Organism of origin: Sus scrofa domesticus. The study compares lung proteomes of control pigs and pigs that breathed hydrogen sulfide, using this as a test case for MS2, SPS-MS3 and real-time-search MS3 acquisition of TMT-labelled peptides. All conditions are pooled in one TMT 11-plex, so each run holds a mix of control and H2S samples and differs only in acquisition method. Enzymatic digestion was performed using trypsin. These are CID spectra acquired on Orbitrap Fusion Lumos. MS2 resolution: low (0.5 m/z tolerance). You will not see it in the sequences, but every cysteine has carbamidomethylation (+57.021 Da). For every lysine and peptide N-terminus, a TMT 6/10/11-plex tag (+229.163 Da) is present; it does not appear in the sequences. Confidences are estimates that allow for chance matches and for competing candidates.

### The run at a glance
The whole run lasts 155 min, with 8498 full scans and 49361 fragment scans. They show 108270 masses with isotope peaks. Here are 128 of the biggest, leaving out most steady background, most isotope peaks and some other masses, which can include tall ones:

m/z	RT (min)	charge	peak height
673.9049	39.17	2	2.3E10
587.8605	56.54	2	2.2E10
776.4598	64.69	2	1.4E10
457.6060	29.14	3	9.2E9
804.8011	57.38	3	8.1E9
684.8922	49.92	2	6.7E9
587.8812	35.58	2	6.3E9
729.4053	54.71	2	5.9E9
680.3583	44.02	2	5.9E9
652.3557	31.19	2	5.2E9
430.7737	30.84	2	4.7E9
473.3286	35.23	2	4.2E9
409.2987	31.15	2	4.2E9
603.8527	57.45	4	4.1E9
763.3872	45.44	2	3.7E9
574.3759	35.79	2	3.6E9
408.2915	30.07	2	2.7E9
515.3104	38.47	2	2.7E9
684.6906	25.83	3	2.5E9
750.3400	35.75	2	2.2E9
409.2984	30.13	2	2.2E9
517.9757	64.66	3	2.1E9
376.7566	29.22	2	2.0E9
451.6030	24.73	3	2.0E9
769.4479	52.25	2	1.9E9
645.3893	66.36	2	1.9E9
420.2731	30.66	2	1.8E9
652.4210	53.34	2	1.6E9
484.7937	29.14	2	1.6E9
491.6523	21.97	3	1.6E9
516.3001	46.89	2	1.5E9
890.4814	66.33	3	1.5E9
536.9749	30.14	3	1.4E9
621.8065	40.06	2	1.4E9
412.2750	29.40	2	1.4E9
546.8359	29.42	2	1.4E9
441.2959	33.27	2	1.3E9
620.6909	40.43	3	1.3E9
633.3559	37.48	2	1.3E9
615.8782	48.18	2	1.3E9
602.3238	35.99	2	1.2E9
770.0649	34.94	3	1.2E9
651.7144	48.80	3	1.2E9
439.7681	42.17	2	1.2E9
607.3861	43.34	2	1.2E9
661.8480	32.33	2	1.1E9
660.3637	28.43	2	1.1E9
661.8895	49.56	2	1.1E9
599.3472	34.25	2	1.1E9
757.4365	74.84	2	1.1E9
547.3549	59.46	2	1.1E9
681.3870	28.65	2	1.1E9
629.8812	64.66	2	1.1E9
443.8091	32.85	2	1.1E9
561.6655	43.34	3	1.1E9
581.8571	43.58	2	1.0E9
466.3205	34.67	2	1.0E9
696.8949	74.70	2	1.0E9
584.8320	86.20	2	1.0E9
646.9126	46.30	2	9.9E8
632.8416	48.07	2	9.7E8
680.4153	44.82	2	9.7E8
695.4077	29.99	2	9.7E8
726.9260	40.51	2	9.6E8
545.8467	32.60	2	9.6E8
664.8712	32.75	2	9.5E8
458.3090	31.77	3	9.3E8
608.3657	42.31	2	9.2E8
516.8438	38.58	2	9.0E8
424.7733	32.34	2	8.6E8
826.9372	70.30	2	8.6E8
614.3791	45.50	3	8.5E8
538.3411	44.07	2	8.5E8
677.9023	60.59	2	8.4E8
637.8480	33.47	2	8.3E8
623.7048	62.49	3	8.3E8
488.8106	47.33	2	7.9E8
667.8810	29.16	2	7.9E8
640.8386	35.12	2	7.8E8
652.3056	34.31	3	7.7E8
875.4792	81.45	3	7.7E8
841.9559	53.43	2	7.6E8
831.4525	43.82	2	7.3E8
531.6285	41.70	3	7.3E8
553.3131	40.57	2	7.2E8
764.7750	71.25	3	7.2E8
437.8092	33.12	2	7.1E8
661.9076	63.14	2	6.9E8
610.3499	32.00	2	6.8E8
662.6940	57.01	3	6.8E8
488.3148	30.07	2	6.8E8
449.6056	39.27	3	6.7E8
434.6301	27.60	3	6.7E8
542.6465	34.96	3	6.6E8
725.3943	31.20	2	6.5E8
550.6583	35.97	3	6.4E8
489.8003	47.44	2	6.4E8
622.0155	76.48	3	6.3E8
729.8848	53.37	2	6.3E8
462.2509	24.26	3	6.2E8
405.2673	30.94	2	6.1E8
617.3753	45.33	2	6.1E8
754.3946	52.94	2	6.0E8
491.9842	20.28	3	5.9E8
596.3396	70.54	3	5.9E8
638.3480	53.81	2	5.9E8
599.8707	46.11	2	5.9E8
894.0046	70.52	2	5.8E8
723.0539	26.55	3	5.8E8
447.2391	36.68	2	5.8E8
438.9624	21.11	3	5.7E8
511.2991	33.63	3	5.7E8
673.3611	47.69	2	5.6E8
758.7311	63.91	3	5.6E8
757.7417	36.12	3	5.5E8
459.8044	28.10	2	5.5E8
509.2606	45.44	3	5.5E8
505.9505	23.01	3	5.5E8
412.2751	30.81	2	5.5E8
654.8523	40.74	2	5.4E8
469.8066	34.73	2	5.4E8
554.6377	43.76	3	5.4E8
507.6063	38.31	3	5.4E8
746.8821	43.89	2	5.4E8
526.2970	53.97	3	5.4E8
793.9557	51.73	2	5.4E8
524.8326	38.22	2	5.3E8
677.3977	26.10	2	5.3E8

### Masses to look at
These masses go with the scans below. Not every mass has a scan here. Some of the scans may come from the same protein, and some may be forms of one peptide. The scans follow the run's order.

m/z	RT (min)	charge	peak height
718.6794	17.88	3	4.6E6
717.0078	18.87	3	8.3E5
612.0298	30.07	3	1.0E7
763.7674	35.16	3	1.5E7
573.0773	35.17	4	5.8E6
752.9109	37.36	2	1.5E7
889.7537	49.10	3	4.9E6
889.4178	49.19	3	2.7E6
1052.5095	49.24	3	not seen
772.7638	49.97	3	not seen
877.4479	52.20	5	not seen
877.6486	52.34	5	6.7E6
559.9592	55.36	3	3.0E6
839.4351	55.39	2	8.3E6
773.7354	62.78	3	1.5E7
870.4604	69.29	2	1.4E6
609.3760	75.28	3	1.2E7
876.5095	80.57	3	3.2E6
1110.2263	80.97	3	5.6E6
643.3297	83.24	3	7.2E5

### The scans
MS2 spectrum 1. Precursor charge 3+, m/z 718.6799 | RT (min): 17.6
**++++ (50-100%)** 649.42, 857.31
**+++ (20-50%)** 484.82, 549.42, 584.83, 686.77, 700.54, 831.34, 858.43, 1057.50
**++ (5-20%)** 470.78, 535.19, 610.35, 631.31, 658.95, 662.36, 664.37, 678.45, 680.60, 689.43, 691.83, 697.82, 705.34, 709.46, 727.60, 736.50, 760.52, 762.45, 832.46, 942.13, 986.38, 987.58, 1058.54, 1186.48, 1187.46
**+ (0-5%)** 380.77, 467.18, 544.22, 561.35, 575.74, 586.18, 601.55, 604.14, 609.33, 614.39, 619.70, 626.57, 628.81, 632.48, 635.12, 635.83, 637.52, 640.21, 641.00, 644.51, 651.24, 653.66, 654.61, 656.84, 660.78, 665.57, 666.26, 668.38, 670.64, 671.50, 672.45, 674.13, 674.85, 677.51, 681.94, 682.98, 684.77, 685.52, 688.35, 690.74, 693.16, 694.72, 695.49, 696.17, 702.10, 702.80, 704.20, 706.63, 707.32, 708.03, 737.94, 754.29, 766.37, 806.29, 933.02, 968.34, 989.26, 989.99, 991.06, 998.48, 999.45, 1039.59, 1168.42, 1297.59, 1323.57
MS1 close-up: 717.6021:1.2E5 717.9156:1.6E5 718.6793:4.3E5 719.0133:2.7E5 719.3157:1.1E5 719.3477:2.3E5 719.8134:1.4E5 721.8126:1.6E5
Match: ETTQAAHEAEPESGSQPR, probability 99%
From: BAT2 N-terminal domain-containing protein (PRRC2C, A0A8D1C5X6)
Interpreted peaks: 649.42 (b10^2) | 857.31 (y8) | 549.42 (b8^2) | 584.83 (b9^2) | 831.34 (b6) | 858.43 (y8 isotope) | 1057.50 (y10) | 484.82 (b7^2 or y9-18^2) | 697.82 (y13^2 or b11^2) | 986.38 (y9) | 662.36 (y12^2) | 1186.48 (y11) | 760.52 (b5 or y7) | 832.46 (b6 isotope) | 1058.54 (y10 isotope) | 631.31 (y6) | 1187.46 (y11 isotope) | 987.58 (y9 isotope) | 632.48 (y6 isotope) | 544.22 (y5) | 1323.57 (y12) | 1297.59 (b10)

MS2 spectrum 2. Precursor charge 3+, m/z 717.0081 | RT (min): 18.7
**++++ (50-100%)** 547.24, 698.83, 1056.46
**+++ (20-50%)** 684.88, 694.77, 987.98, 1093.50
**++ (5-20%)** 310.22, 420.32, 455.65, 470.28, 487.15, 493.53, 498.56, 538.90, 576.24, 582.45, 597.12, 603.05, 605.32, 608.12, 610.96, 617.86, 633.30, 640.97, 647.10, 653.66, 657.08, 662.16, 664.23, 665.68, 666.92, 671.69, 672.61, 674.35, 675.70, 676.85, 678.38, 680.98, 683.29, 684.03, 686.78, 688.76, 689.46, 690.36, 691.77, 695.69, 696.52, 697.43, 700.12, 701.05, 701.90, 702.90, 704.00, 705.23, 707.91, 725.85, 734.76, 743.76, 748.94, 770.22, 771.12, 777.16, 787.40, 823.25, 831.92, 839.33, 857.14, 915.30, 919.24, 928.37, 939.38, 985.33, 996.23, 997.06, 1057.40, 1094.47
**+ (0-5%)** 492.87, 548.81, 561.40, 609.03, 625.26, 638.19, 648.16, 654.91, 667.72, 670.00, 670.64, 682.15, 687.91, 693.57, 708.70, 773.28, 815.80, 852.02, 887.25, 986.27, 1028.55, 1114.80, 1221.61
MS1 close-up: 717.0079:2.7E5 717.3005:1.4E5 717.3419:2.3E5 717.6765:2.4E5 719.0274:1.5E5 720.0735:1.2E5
Match: QEPGESAGAPGPHEASQDR, probability 99%
From: C2H2-type domain-containing protein (A0A8D1QI50)
Interpreted peaks: 547.24 (y10^2) | 1056.46 (b9) | 1093.50 (y10) | 987.98 (b18^2) | 690.36 (y14^2) | 1057.40 (b9 isotope) | 487.15 (b2 or y4-18) | 705.23 (y6) | 831.92 (y17^2) | 1094.47 (y10 isotope) | 985.33 (b8) | 770.22 (b5) | 996.23 (y9) | 787.40 (b14^2) | 576.24 (y5) | 939.38 (y8) | 928.37 (b7) | 771.12 (b5 isotope) | 839.33 (b6-18) | 986.27 (b8 isotope) | 1221.61 (y12)

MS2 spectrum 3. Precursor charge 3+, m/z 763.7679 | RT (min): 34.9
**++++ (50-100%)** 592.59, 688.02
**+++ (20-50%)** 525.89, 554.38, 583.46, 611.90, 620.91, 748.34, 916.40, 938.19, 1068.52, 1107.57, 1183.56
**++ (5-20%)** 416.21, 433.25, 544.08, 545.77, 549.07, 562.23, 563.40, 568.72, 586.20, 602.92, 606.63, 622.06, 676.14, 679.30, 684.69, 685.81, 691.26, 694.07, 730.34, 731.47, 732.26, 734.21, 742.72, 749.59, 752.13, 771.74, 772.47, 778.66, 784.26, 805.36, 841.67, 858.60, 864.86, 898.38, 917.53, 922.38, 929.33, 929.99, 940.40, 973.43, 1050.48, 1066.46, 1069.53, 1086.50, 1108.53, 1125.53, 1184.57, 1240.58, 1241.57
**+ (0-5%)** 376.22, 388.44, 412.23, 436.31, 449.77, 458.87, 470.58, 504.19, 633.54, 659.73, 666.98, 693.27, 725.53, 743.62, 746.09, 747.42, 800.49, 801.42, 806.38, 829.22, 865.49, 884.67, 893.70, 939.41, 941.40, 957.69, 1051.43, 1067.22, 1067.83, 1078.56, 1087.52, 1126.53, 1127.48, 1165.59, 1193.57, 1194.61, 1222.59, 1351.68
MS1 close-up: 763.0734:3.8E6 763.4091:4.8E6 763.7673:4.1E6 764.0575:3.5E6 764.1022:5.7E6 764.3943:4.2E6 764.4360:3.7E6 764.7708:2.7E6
Match: TKPPVDDSSVATEQK, probability 99%
From: Supervillin (SVIL, A0A8D1RTJ4)
Interpreted peaks: 734.21 (b10-18^2 or y4) | 549.07 (b6^2) | 606.63 (b7^2) | 778.66 (b11^2) | 805.36 (y5) | 801.42 (y13^2) | 504.19 (y2) | 376.22 (y1) | 1078.56 (y8) | 806.38 (y5 isotope)

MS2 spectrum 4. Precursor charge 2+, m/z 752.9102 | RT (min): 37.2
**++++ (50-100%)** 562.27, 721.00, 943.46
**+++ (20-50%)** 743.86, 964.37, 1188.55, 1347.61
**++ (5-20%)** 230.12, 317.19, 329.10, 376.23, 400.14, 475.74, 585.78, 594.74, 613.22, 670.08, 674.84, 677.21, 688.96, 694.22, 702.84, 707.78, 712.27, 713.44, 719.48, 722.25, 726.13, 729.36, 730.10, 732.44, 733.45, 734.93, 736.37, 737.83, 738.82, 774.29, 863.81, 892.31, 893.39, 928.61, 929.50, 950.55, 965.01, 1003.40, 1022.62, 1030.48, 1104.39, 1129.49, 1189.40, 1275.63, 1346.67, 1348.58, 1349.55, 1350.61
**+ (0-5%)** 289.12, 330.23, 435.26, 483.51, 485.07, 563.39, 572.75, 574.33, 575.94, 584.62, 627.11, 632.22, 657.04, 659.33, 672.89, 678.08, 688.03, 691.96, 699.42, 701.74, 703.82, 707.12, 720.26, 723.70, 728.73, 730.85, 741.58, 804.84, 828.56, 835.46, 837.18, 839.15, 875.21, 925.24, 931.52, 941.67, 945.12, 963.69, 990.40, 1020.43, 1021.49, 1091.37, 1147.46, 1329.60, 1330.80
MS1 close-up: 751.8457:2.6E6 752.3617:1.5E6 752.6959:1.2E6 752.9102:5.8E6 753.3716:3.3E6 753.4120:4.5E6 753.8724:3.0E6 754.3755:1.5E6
Match: SPAQGSADWK, probability 99%
From: Supervillin (SVIL, A0A8D1RTJ4)
Interpreted peaks: 943.46 (b8) | 562.27 (y2) | 1188.55 (y9) | 743.86 (parent-18^2) | 892.31 (y6) | 317.19 (b1) | 376.23 (y1) | 613.22 (b4) | 1129.49 (b9) | 729.36 (a6) | 1189.40 (y9 isotope) | 289.12 (a1) | 1020.43 (y7) | 563.39 (y2 isotope) | 835.46 (y5) | 1021.49 (y7 isotope) | 659.33 (y3-18)

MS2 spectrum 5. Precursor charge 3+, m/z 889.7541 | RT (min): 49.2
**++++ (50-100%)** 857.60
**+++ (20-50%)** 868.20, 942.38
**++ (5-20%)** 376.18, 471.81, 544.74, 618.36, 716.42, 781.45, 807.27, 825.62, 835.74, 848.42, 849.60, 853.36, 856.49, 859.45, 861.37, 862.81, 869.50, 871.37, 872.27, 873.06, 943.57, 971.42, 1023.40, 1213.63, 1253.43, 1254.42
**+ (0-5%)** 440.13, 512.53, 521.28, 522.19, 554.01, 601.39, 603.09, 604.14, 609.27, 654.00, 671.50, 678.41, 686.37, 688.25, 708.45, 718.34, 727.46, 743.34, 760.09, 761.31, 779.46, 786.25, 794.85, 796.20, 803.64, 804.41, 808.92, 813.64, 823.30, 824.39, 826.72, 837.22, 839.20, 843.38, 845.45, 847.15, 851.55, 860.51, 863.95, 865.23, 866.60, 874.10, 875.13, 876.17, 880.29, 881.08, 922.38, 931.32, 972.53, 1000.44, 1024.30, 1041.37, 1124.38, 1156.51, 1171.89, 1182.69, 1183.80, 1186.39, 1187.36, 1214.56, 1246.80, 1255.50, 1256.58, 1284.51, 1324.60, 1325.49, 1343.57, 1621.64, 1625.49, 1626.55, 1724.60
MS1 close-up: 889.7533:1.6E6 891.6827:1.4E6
Match: ISTM(ox)EDTTEAEGDVPELYHQR via the M+1 peak, probability 99%
From: KIF-binding protein (KIAA1279, A0A0B8S061)
Interpreted peaks: 942.38 (y7) | 943.57 (y7 isotope) | 862.81 (b14^2) | 807.27 (b5) | 471.81 (y7^2 or y12^3) | 716.42 (y5) | 1213.63 (y10) | 1253.43 (b9) | 1254.42 (b9 isotope) | 845.45 (y6) | 1724.60 (b14) | 603.09 (y4) | 922.38 (b6) | 1124.38 (b8) | 678.41 (b4) | 1214.56 (y10 isotope) | 440.13 (y3) | 1041.37 (y8) | 1156.51 (y9)

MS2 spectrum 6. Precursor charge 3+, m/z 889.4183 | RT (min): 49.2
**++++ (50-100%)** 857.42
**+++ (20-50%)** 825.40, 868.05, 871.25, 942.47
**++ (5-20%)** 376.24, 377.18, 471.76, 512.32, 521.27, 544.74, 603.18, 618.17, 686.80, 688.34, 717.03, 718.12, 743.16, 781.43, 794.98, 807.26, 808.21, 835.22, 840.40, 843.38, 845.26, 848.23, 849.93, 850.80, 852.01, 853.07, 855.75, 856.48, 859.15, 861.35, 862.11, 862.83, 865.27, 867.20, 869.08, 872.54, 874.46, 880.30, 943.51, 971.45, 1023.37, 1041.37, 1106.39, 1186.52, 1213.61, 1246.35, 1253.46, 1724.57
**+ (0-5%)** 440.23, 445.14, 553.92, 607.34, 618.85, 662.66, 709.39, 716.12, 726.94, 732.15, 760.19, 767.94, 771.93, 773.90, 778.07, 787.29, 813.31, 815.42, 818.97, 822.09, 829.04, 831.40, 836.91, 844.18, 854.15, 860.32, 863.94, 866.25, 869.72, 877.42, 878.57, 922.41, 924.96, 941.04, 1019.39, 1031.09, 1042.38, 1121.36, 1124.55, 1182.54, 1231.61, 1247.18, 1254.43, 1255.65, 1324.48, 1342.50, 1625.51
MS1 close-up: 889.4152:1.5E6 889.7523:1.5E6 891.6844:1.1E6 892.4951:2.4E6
Match: ISTM(ox)EDTTEAEGDVPELYHQR, probability 99%
From: KIF-binding protein (KIAA1279, A0A0B8S061)
Interpreted peaks: 942.47 (y7) | 1213.61 (y10) | 862.83 (b14^2) | 943.51 (y7 isotope) | 471.76 (y7^2) | 845.26 (y6) | 1253.46 (b9) | 807.26 (b5) | 1041.37 (y8) | 603.18 (y4) | 771.93 (y13^2) | 1254.43 (b9 isotope) | 1342.50 (y11) | 1182.54 (b19^2) | 607.34 (y10^2) | 1124.55 (b8) | 922.41 (b6) | 1042.38 (y8 isotope) | 440.23 (y3)

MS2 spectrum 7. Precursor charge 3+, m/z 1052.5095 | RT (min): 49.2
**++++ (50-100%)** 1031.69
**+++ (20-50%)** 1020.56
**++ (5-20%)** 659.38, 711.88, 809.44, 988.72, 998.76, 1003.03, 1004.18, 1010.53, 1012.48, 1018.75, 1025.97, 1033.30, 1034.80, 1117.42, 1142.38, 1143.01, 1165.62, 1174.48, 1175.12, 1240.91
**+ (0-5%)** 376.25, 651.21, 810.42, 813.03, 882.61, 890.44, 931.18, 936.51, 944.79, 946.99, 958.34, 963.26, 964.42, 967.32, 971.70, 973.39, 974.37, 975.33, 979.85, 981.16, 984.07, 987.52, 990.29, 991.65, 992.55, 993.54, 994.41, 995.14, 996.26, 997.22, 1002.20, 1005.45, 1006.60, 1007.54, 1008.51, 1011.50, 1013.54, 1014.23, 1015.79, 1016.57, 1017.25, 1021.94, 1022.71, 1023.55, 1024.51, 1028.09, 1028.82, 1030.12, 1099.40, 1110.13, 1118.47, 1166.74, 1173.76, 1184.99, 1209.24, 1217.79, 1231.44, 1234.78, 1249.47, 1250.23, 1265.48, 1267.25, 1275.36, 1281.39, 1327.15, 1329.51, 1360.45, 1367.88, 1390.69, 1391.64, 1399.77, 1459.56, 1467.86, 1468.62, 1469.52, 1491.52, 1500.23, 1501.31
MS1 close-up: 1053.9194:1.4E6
Match: EGQDQTQ(deam)DMELVETRPSGDGTFQK, probability 25%; else EGQDQ(deam)TQDMELVETRPSGDGTFQK, probability 10%
From: MHC class I antigen (SLA-P14, Q8MGX6), if the peptide is right
Interpreted peaks, assuming the first: 809.44 (y5) | 1012.48 (y16^2) | 1174.48 (b19^2) | 659.38 (b4) | 1165.62 (y9) | 882.61 (y14^2) | 376.25 (y1) | 1166.74 (y9 isotope) | 810.42 (y5 isotope)

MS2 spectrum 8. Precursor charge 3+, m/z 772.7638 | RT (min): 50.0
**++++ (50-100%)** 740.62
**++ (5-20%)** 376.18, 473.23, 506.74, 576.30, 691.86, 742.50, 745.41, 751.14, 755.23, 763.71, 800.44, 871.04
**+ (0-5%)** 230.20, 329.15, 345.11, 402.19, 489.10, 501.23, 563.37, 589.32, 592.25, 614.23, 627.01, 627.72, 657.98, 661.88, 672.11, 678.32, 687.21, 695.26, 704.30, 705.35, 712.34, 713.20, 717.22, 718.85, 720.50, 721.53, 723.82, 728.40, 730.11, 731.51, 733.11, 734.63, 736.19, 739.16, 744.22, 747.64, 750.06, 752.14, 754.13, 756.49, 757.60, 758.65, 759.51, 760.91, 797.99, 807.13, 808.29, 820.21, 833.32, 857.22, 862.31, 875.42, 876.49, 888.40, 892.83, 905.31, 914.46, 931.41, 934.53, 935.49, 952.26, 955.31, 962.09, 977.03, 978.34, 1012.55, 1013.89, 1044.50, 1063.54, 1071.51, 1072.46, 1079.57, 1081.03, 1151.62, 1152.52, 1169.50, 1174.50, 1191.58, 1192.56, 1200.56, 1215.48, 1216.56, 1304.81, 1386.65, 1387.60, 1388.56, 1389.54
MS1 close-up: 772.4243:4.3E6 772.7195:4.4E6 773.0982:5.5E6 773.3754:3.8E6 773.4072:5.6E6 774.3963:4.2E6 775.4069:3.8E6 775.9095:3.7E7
Match: ASVTSSLHIQETEQSLK, probability 99%
From: Supervillin (SVIL, A0A8D1RTJ4)
Interpreted peaks: 745.41 (b6-17) | 506.74 (b8^2) | 376.18 (y1) | 871.04 (b14^2) | 742.50 (b12^2) | 691.86 (b11^2) | 576.30 (y3) | 875.42 (b7) | 563.37 (b9^2) | 1191.58 (y8) | 1063.54 (y7) | 704.30 (y4) | 914.46 (b15^2) | 934.53 (y6) | 712.34 (y10-18^2) | 876.49 (b7 isotope) | 1192.56 (y8 isotope) | 935.49 (y6 isotope)

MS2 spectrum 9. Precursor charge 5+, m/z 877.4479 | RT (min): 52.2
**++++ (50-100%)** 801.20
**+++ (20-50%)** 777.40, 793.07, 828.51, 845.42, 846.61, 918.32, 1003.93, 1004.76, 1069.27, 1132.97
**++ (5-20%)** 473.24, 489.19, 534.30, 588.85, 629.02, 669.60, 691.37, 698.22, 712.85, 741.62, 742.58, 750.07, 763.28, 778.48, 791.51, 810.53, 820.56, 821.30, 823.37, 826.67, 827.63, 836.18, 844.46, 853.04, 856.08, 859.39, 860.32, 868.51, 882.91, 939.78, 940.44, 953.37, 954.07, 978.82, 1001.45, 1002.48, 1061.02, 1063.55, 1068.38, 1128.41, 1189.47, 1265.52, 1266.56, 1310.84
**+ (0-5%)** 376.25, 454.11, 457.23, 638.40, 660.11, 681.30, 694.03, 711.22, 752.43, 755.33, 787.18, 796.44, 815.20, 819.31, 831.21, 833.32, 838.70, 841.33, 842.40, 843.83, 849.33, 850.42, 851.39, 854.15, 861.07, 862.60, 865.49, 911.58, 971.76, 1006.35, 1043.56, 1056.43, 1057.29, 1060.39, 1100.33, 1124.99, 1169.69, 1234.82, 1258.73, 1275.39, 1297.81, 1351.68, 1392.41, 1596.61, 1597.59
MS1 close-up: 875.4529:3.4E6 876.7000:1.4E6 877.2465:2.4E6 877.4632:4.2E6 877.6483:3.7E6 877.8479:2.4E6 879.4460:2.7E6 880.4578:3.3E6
Match: ATEEPEDVRPEAPLDQEQITAAYPVEHSQLEAHPK, probability 99%
From: BAT2 N-terminal domain-containing protein (PRRC2C, A0A8D1C5X6)
Interpreted peaks: 801.20 (y12^2) | 1132.97 (b18^2) | 1003.93 (b16^2 or y16^2) | 918.32 (y14^2) | 777.40 (b12^2) | 1001.45 (b7) | 629.02 (b9^2) | 473.24 (y2) | 1189.47 (y19^2 or b19^2) | 953.37 (y15^2) | 1068.38 (b17^2) | 940.44 (b15^2) | 1310.84 (y21^2 or b22^2) | 868.51 (b6-18 or y21-18^3) | 1002.48 (b7 isotope) | 810.53 (y5) | 376.25 (y1) | 1392.41 (b23^2) | 681.30 (y4)

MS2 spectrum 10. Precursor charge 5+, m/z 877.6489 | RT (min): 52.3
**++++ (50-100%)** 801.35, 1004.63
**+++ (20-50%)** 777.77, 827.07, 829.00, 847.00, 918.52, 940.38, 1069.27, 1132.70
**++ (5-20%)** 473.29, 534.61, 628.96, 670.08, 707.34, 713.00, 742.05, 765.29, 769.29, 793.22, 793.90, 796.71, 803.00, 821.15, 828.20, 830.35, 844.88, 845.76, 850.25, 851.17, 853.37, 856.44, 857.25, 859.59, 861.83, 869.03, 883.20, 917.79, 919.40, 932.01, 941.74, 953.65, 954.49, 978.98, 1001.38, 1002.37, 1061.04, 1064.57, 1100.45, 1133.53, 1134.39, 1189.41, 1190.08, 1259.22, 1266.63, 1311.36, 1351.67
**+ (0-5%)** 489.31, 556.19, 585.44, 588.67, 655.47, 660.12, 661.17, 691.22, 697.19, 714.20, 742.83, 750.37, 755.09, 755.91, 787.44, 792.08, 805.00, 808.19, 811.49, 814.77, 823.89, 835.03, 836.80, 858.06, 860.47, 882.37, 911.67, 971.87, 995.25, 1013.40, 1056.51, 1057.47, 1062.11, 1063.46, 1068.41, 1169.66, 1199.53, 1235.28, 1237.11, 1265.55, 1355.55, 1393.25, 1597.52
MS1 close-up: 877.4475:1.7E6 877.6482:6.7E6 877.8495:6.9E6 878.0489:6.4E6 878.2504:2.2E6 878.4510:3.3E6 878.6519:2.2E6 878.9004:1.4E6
Match: ATEEPEDVRPEAPLDQEQITAAYPVEHSQLEAHPK via the M+1 peak, probability 90%; else ATEEPEDVRPEAPLDQEQITAAYPVEHSQ(deam)LEAHPK, probability 10%
From: BAT2 N-terminal domain-containing protein (PRRC2C, A0A8D1C5X6)
Interpreted peaks, assuming the first: 801.35 (y12^2) | 777.77 (b12^2) | 940.38 (b15^2) | 1132.70 (b18^2) | 473.29 (y2) | 628.96 (b9^2) | 1061.04 (y17^2) | 953.65 (y15^2) | 1001.38 (b7) | 1002.37 (b7 isotope) | 1266.63 (b21-17^2 or b21-18^2) | 1100.45 (b8)

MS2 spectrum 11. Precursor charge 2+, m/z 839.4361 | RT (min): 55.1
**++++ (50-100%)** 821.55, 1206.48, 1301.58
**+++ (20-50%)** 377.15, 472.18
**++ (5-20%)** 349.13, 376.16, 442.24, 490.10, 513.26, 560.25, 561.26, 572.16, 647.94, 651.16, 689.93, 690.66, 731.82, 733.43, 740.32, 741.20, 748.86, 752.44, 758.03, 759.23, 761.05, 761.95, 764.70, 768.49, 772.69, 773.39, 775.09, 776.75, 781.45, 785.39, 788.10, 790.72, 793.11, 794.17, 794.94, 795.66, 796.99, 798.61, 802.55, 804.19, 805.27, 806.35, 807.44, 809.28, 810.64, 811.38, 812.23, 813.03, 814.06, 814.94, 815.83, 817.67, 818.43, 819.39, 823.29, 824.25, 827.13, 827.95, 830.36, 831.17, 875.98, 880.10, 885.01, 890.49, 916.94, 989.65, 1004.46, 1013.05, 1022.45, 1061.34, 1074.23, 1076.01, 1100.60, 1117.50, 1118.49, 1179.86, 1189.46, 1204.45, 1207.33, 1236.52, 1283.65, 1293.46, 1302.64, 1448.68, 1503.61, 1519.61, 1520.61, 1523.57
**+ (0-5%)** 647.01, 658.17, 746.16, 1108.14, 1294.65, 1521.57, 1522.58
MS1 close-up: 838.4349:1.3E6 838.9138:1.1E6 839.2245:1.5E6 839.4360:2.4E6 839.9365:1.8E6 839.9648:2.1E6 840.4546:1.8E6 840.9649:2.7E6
Match: FPSSLENSDSPIR, probability 99%
From: Supervillin (SVIL, A0A8D1RTJ4)
Interpreted peaks: 1301.58 (y12) | 1206.48 (b9) | 472.18 (y4) | 377.15 (b1) | 890.49 (b6) | 830.36 (parent-18^2) | 788.10 (y7) | 1293.46 (b10) | 1207.33 (b9 isotope) | 561.26 (b3) | 1302.64 (y12 isotope) | 349.13 (a1) | 1503.61 (b12) | 1117.50 (y10) | 1283.65 (y12-18) | 733.43 (a5) | 1204.45 (y11) | 1189.46 (b9-17) | 1004.46 (b7) | 1294.65 (b10 isotope)

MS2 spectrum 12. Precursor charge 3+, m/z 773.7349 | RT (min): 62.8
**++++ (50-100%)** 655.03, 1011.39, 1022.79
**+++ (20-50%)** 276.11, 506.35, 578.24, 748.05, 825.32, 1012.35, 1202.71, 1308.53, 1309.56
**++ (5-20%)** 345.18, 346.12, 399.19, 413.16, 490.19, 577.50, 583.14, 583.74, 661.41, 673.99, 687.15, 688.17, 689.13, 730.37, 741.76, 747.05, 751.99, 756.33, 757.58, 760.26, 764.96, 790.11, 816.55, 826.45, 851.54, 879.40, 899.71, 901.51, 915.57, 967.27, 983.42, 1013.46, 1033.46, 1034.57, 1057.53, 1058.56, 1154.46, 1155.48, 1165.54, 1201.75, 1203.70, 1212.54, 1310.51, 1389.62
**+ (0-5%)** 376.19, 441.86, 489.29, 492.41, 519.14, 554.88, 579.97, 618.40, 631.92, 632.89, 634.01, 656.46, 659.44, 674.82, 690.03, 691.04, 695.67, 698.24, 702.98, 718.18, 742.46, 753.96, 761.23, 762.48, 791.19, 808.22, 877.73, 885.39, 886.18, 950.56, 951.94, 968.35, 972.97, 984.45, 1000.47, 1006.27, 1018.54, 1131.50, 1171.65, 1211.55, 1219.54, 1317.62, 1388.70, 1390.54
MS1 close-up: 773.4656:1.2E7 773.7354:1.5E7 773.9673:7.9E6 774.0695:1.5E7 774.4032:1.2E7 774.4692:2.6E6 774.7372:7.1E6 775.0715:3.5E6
Match: IETDHWPGPPSLAAVGADTR, probability 99%
From: Actin binding LIM protein 1 (ABLIM1, A0A8D0P1G8)
Interpreted peaks: 655.03 (y14^2) | 1022.79 (b18^2) | 1011.39 (b6) | 1308.53 (y14) | 825.32 (b5) | 506.35 (b6^2) | 1012.35 (b6 isotope) | 1309.56 (y14 isotope) | 276.11 (y2) | 578.24 (y12^2) | 748.05 (y15^2) | 345.18 (y7^2) | 826.45 (b5 isotope) | 688.17 (b4) | 413.16 (b5^2) | 1154.46 (y12) | 851.54 (b14^2) | 1165.54 (b8) | 583.74 (b8^2) | 760.26 (y8) | 1155.48 (y12 isotope) | 1057.53 (y11) | 1211.55 (y13) | 761.23 (y8 isotope) | 519.14 (y5)

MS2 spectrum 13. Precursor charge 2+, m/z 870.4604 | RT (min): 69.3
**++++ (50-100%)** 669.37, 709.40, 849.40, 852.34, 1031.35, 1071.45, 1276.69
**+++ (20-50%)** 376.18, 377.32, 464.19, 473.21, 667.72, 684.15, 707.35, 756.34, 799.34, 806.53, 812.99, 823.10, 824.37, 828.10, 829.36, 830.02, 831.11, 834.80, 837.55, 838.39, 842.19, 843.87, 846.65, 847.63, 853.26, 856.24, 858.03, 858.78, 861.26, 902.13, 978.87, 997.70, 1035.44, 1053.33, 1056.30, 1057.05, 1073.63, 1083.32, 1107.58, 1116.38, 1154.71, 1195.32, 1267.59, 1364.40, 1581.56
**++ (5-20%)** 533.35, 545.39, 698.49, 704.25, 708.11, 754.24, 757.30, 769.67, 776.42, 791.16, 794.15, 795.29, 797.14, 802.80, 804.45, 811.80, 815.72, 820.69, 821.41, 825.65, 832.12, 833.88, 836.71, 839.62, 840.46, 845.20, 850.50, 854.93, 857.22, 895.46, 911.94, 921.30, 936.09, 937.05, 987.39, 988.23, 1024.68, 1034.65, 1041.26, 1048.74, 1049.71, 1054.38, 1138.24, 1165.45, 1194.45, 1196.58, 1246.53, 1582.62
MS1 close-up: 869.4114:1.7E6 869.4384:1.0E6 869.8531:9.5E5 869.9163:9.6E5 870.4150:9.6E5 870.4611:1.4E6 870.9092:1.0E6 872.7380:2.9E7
Match: unassigned

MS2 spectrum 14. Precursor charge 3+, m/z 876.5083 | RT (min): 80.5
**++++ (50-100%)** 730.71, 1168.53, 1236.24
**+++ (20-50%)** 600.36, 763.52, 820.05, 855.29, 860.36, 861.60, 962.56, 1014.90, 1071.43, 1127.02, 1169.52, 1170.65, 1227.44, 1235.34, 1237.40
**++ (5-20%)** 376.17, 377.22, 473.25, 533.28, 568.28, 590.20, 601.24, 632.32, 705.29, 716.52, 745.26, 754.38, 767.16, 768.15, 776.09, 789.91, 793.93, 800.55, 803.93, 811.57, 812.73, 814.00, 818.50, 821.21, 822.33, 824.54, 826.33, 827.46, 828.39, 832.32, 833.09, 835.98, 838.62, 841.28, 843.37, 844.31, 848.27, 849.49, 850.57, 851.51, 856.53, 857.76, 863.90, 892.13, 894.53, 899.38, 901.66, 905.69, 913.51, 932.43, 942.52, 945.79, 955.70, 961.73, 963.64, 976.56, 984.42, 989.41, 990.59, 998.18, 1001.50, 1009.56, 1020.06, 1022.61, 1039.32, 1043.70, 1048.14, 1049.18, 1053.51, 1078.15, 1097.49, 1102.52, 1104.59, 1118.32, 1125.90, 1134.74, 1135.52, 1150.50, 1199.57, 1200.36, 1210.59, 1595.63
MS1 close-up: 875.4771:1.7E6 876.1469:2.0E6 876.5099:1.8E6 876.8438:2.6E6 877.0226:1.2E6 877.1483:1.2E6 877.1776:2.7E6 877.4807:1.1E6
Match: FGVVLDEIKPSSAPELQAIR, probability 99%
From: Coatomer subunit epsilon (COPE, A0A8D1IM92)
Interpreted peaks: 730.71 (b9^2) | 1168.53 (y11) | 1169.52 (y11 isotope) | 860.36 (b6) | 1014.90 (b15^2) | 820.05 (y13^2) | 763.52 (y12^2) | 1227.44 (b19^2) | 1071.43 (y10) | 600.36 (y5) | 901.66 (b13^2) | 826.33 (y7) | 1102.52 (b8) | 1048.14 (y17^2) | 533.28 (b3) | 632.32 (b4) | 989.41 (b7) | 1097.49 (y18^2) | 590.20 (y14^3) | 984.42 (y9) | 754.38 (y12-18^2) | 601.24 (y5 isotope)

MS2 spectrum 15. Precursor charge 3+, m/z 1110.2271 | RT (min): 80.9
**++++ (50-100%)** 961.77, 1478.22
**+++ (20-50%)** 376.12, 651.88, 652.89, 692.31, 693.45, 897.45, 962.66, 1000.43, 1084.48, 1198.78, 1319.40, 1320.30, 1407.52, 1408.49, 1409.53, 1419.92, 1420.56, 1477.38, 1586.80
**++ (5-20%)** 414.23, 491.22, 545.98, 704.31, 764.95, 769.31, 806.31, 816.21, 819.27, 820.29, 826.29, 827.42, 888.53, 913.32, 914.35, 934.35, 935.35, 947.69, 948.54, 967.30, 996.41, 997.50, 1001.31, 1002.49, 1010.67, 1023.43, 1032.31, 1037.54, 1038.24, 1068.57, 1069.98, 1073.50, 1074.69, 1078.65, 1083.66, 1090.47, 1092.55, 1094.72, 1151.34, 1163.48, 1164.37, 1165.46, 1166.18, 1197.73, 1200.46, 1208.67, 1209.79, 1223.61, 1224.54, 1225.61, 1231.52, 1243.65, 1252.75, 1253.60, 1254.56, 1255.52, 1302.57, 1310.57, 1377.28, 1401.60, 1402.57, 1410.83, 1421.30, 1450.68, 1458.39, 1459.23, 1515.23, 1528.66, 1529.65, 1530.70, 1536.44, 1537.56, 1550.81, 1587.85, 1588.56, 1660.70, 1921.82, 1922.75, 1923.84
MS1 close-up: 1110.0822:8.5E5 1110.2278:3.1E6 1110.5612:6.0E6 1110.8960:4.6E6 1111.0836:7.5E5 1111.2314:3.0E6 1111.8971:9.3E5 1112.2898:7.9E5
Match: AIYDIERPDLITYEPFYSSGYDDK, probability 99%
From: Actin binding LIM protein 1 (ABLIM1, A0A8D0P1G8)
Interpreted peaks: 961.77 (b14^2) | 1407.52 (y10) | 692.31 (b4) | 1319.40 (y20^2) | 1408.49 (y10 isotope) | 651.88 (b9^2) | 1419.92 (b22^2) | 1000.43 (y7) | 376.12 (y1) | 1477.38 (b23^2) | 693.45 (b4 isotope) | 897.45 (b13^2) | 491.22 (y2) | 1083.66 (b16^2) | 1001.31 (y7 isotope) | 1165.46 (b17^2) | 913.32 (y6) | 826.29 (y5) | 934.35 (b6) | 1515.23 (y23^2) | 545.98 (b7^2) | 1074.69 (b16-18^2) | 1208.67 (b18^2) | 1458.39 (y22^2) | 827.42 (y5 isotope) | 1163.48 (y8) | 1529.65 (b11 isotope) | 1090.47 (b7) | 914.35 (y6 isotope) | 1302.57 (b9) | 1528.66 (b11) | 414.23 (b2) | 1410.83 (b22-18^2) | 1921.82 (b14) | 1073.50 (b7-17) | 1310.57 (y9) | 769.31 (y4) | 764.95 (b11^2) | 704.31 (y10^2)

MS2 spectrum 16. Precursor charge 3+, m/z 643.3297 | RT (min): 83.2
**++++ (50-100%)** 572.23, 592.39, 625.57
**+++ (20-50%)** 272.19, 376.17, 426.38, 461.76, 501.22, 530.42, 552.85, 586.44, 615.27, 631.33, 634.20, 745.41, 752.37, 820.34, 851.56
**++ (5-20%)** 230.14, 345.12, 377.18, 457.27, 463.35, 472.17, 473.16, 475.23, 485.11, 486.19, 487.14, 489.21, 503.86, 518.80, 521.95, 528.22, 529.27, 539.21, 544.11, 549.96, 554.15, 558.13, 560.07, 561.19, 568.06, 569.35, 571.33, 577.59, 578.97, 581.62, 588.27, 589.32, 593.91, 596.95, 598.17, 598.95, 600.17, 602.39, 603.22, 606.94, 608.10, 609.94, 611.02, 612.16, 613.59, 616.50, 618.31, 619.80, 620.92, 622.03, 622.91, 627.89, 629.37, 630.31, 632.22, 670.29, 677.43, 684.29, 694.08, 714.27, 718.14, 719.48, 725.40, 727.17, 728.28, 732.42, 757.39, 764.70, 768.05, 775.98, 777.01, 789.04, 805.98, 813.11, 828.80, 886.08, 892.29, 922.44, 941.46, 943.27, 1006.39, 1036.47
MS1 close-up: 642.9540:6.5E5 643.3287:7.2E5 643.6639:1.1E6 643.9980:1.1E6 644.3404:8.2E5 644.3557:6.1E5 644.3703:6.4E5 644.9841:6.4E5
Match: FLVYVANFDENDPR, probability 99%
From: Rab GDP dissociation inhibitor beta (GDI2, Q6Q7J2)
Interpreted peaks: 592.39 (b8^2) | 745.41 (y6) | 851.56 (b5) | 752.37 (b4) | 272.19 (y2) | 501.22 (y4) | 518.80 (b7^2) | 1006.39 (y8) | 503.86 (y8^2) | 539.21 (y9^2) | 630.31 (y5) | 1036.47 (b7) | 670.29 (y11^2)

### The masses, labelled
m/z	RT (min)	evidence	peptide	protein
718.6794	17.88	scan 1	ETTQAAHEAEPESGSQPR	PRRC2C
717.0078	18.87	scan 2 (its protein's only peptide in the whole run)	QEPGESAGAPGPHEASQDR	C2H2-type domain-containing protein (A0A8D1QI50) (rests on one peptide)
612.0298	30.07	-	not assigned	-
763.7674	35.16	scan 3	TKPPVDDSSVATEQK	SVIL
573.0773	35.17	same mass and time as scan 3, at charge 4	TKPPVDDSSVATEQK	SVIL
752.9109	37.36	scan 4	SPAQGSADWK	SVIL
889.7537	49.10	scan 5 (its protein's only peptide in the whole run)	ISTM(ox)EDTTEAEGDVPELYHQR via the M+1 peak	KIF-binding protein (A0A0B8S061) (rests on one peptide)
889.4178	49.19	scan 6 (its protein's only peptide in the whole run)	ISTM(ox)EDTTEAEGDVPELYHQR	KIF-binding protein (A0A0B8S061) (rests on one peptide)
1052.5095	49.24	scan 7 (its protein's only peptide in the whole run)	EGQDQTQ(deam)DMELVETRPSGDGTFQK (only a guess)	SLA-P14, if the peptide is right (rests on one peptide)
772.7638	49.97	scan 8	ASVTSSLHIQETEQSLK	SVIL
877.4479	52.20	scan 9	ATEEPEDVRPEAPLDQEQITAAYPVEHSQLEAHPK	PRRC2C
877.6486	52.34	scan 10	ATEEPEDVRPEAPLDQEQITAAYPVEHSQLEAHPK via the M+1 peak	PRRC2C
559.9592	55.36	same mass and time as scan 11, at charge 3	FPSSLENSDSPIR	SVIL
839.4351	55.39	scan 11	FPSSLENSDSPIR	SVIL
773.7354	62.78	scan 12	IETDHWPGPPSLAAVGADTR	ABLIM1
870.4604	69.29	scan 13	not assigned	-
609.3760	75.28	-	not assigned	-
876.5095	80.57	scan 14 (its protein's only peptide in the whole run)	FGVVLDEIKPSSAPELQAIR	COPE (rests on one peptide)
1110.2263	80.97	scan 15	AIYDIERPDLITYEPFYSSGYDDK	ABLIM1
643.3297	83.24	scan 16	FLVYVANFDENDPR	GDI2

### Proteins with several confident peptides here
- Scans 1, 9 and 10: 2 peptides of BAT2 N-terminal domain-containing protein (PRRC2C, A0A8D1C5X6). These scans cover residues 645-662 and 832-866 of its 2899 residues.
- Scans 3, 4, 8 and 11: 4 peptides of Supervillin (SVIL, A0A8D1RTJ4). These scans cover residues 905-932, 1033-1042 and 1165-1181 of its 2242 residues.
- Scans 12 and 15: 2 peptides of Actin binding LIM protein 1 (ABLIM1, A0A8D0P1G8). These scans cover residues 410-433 and 620-639 of its 836 residues.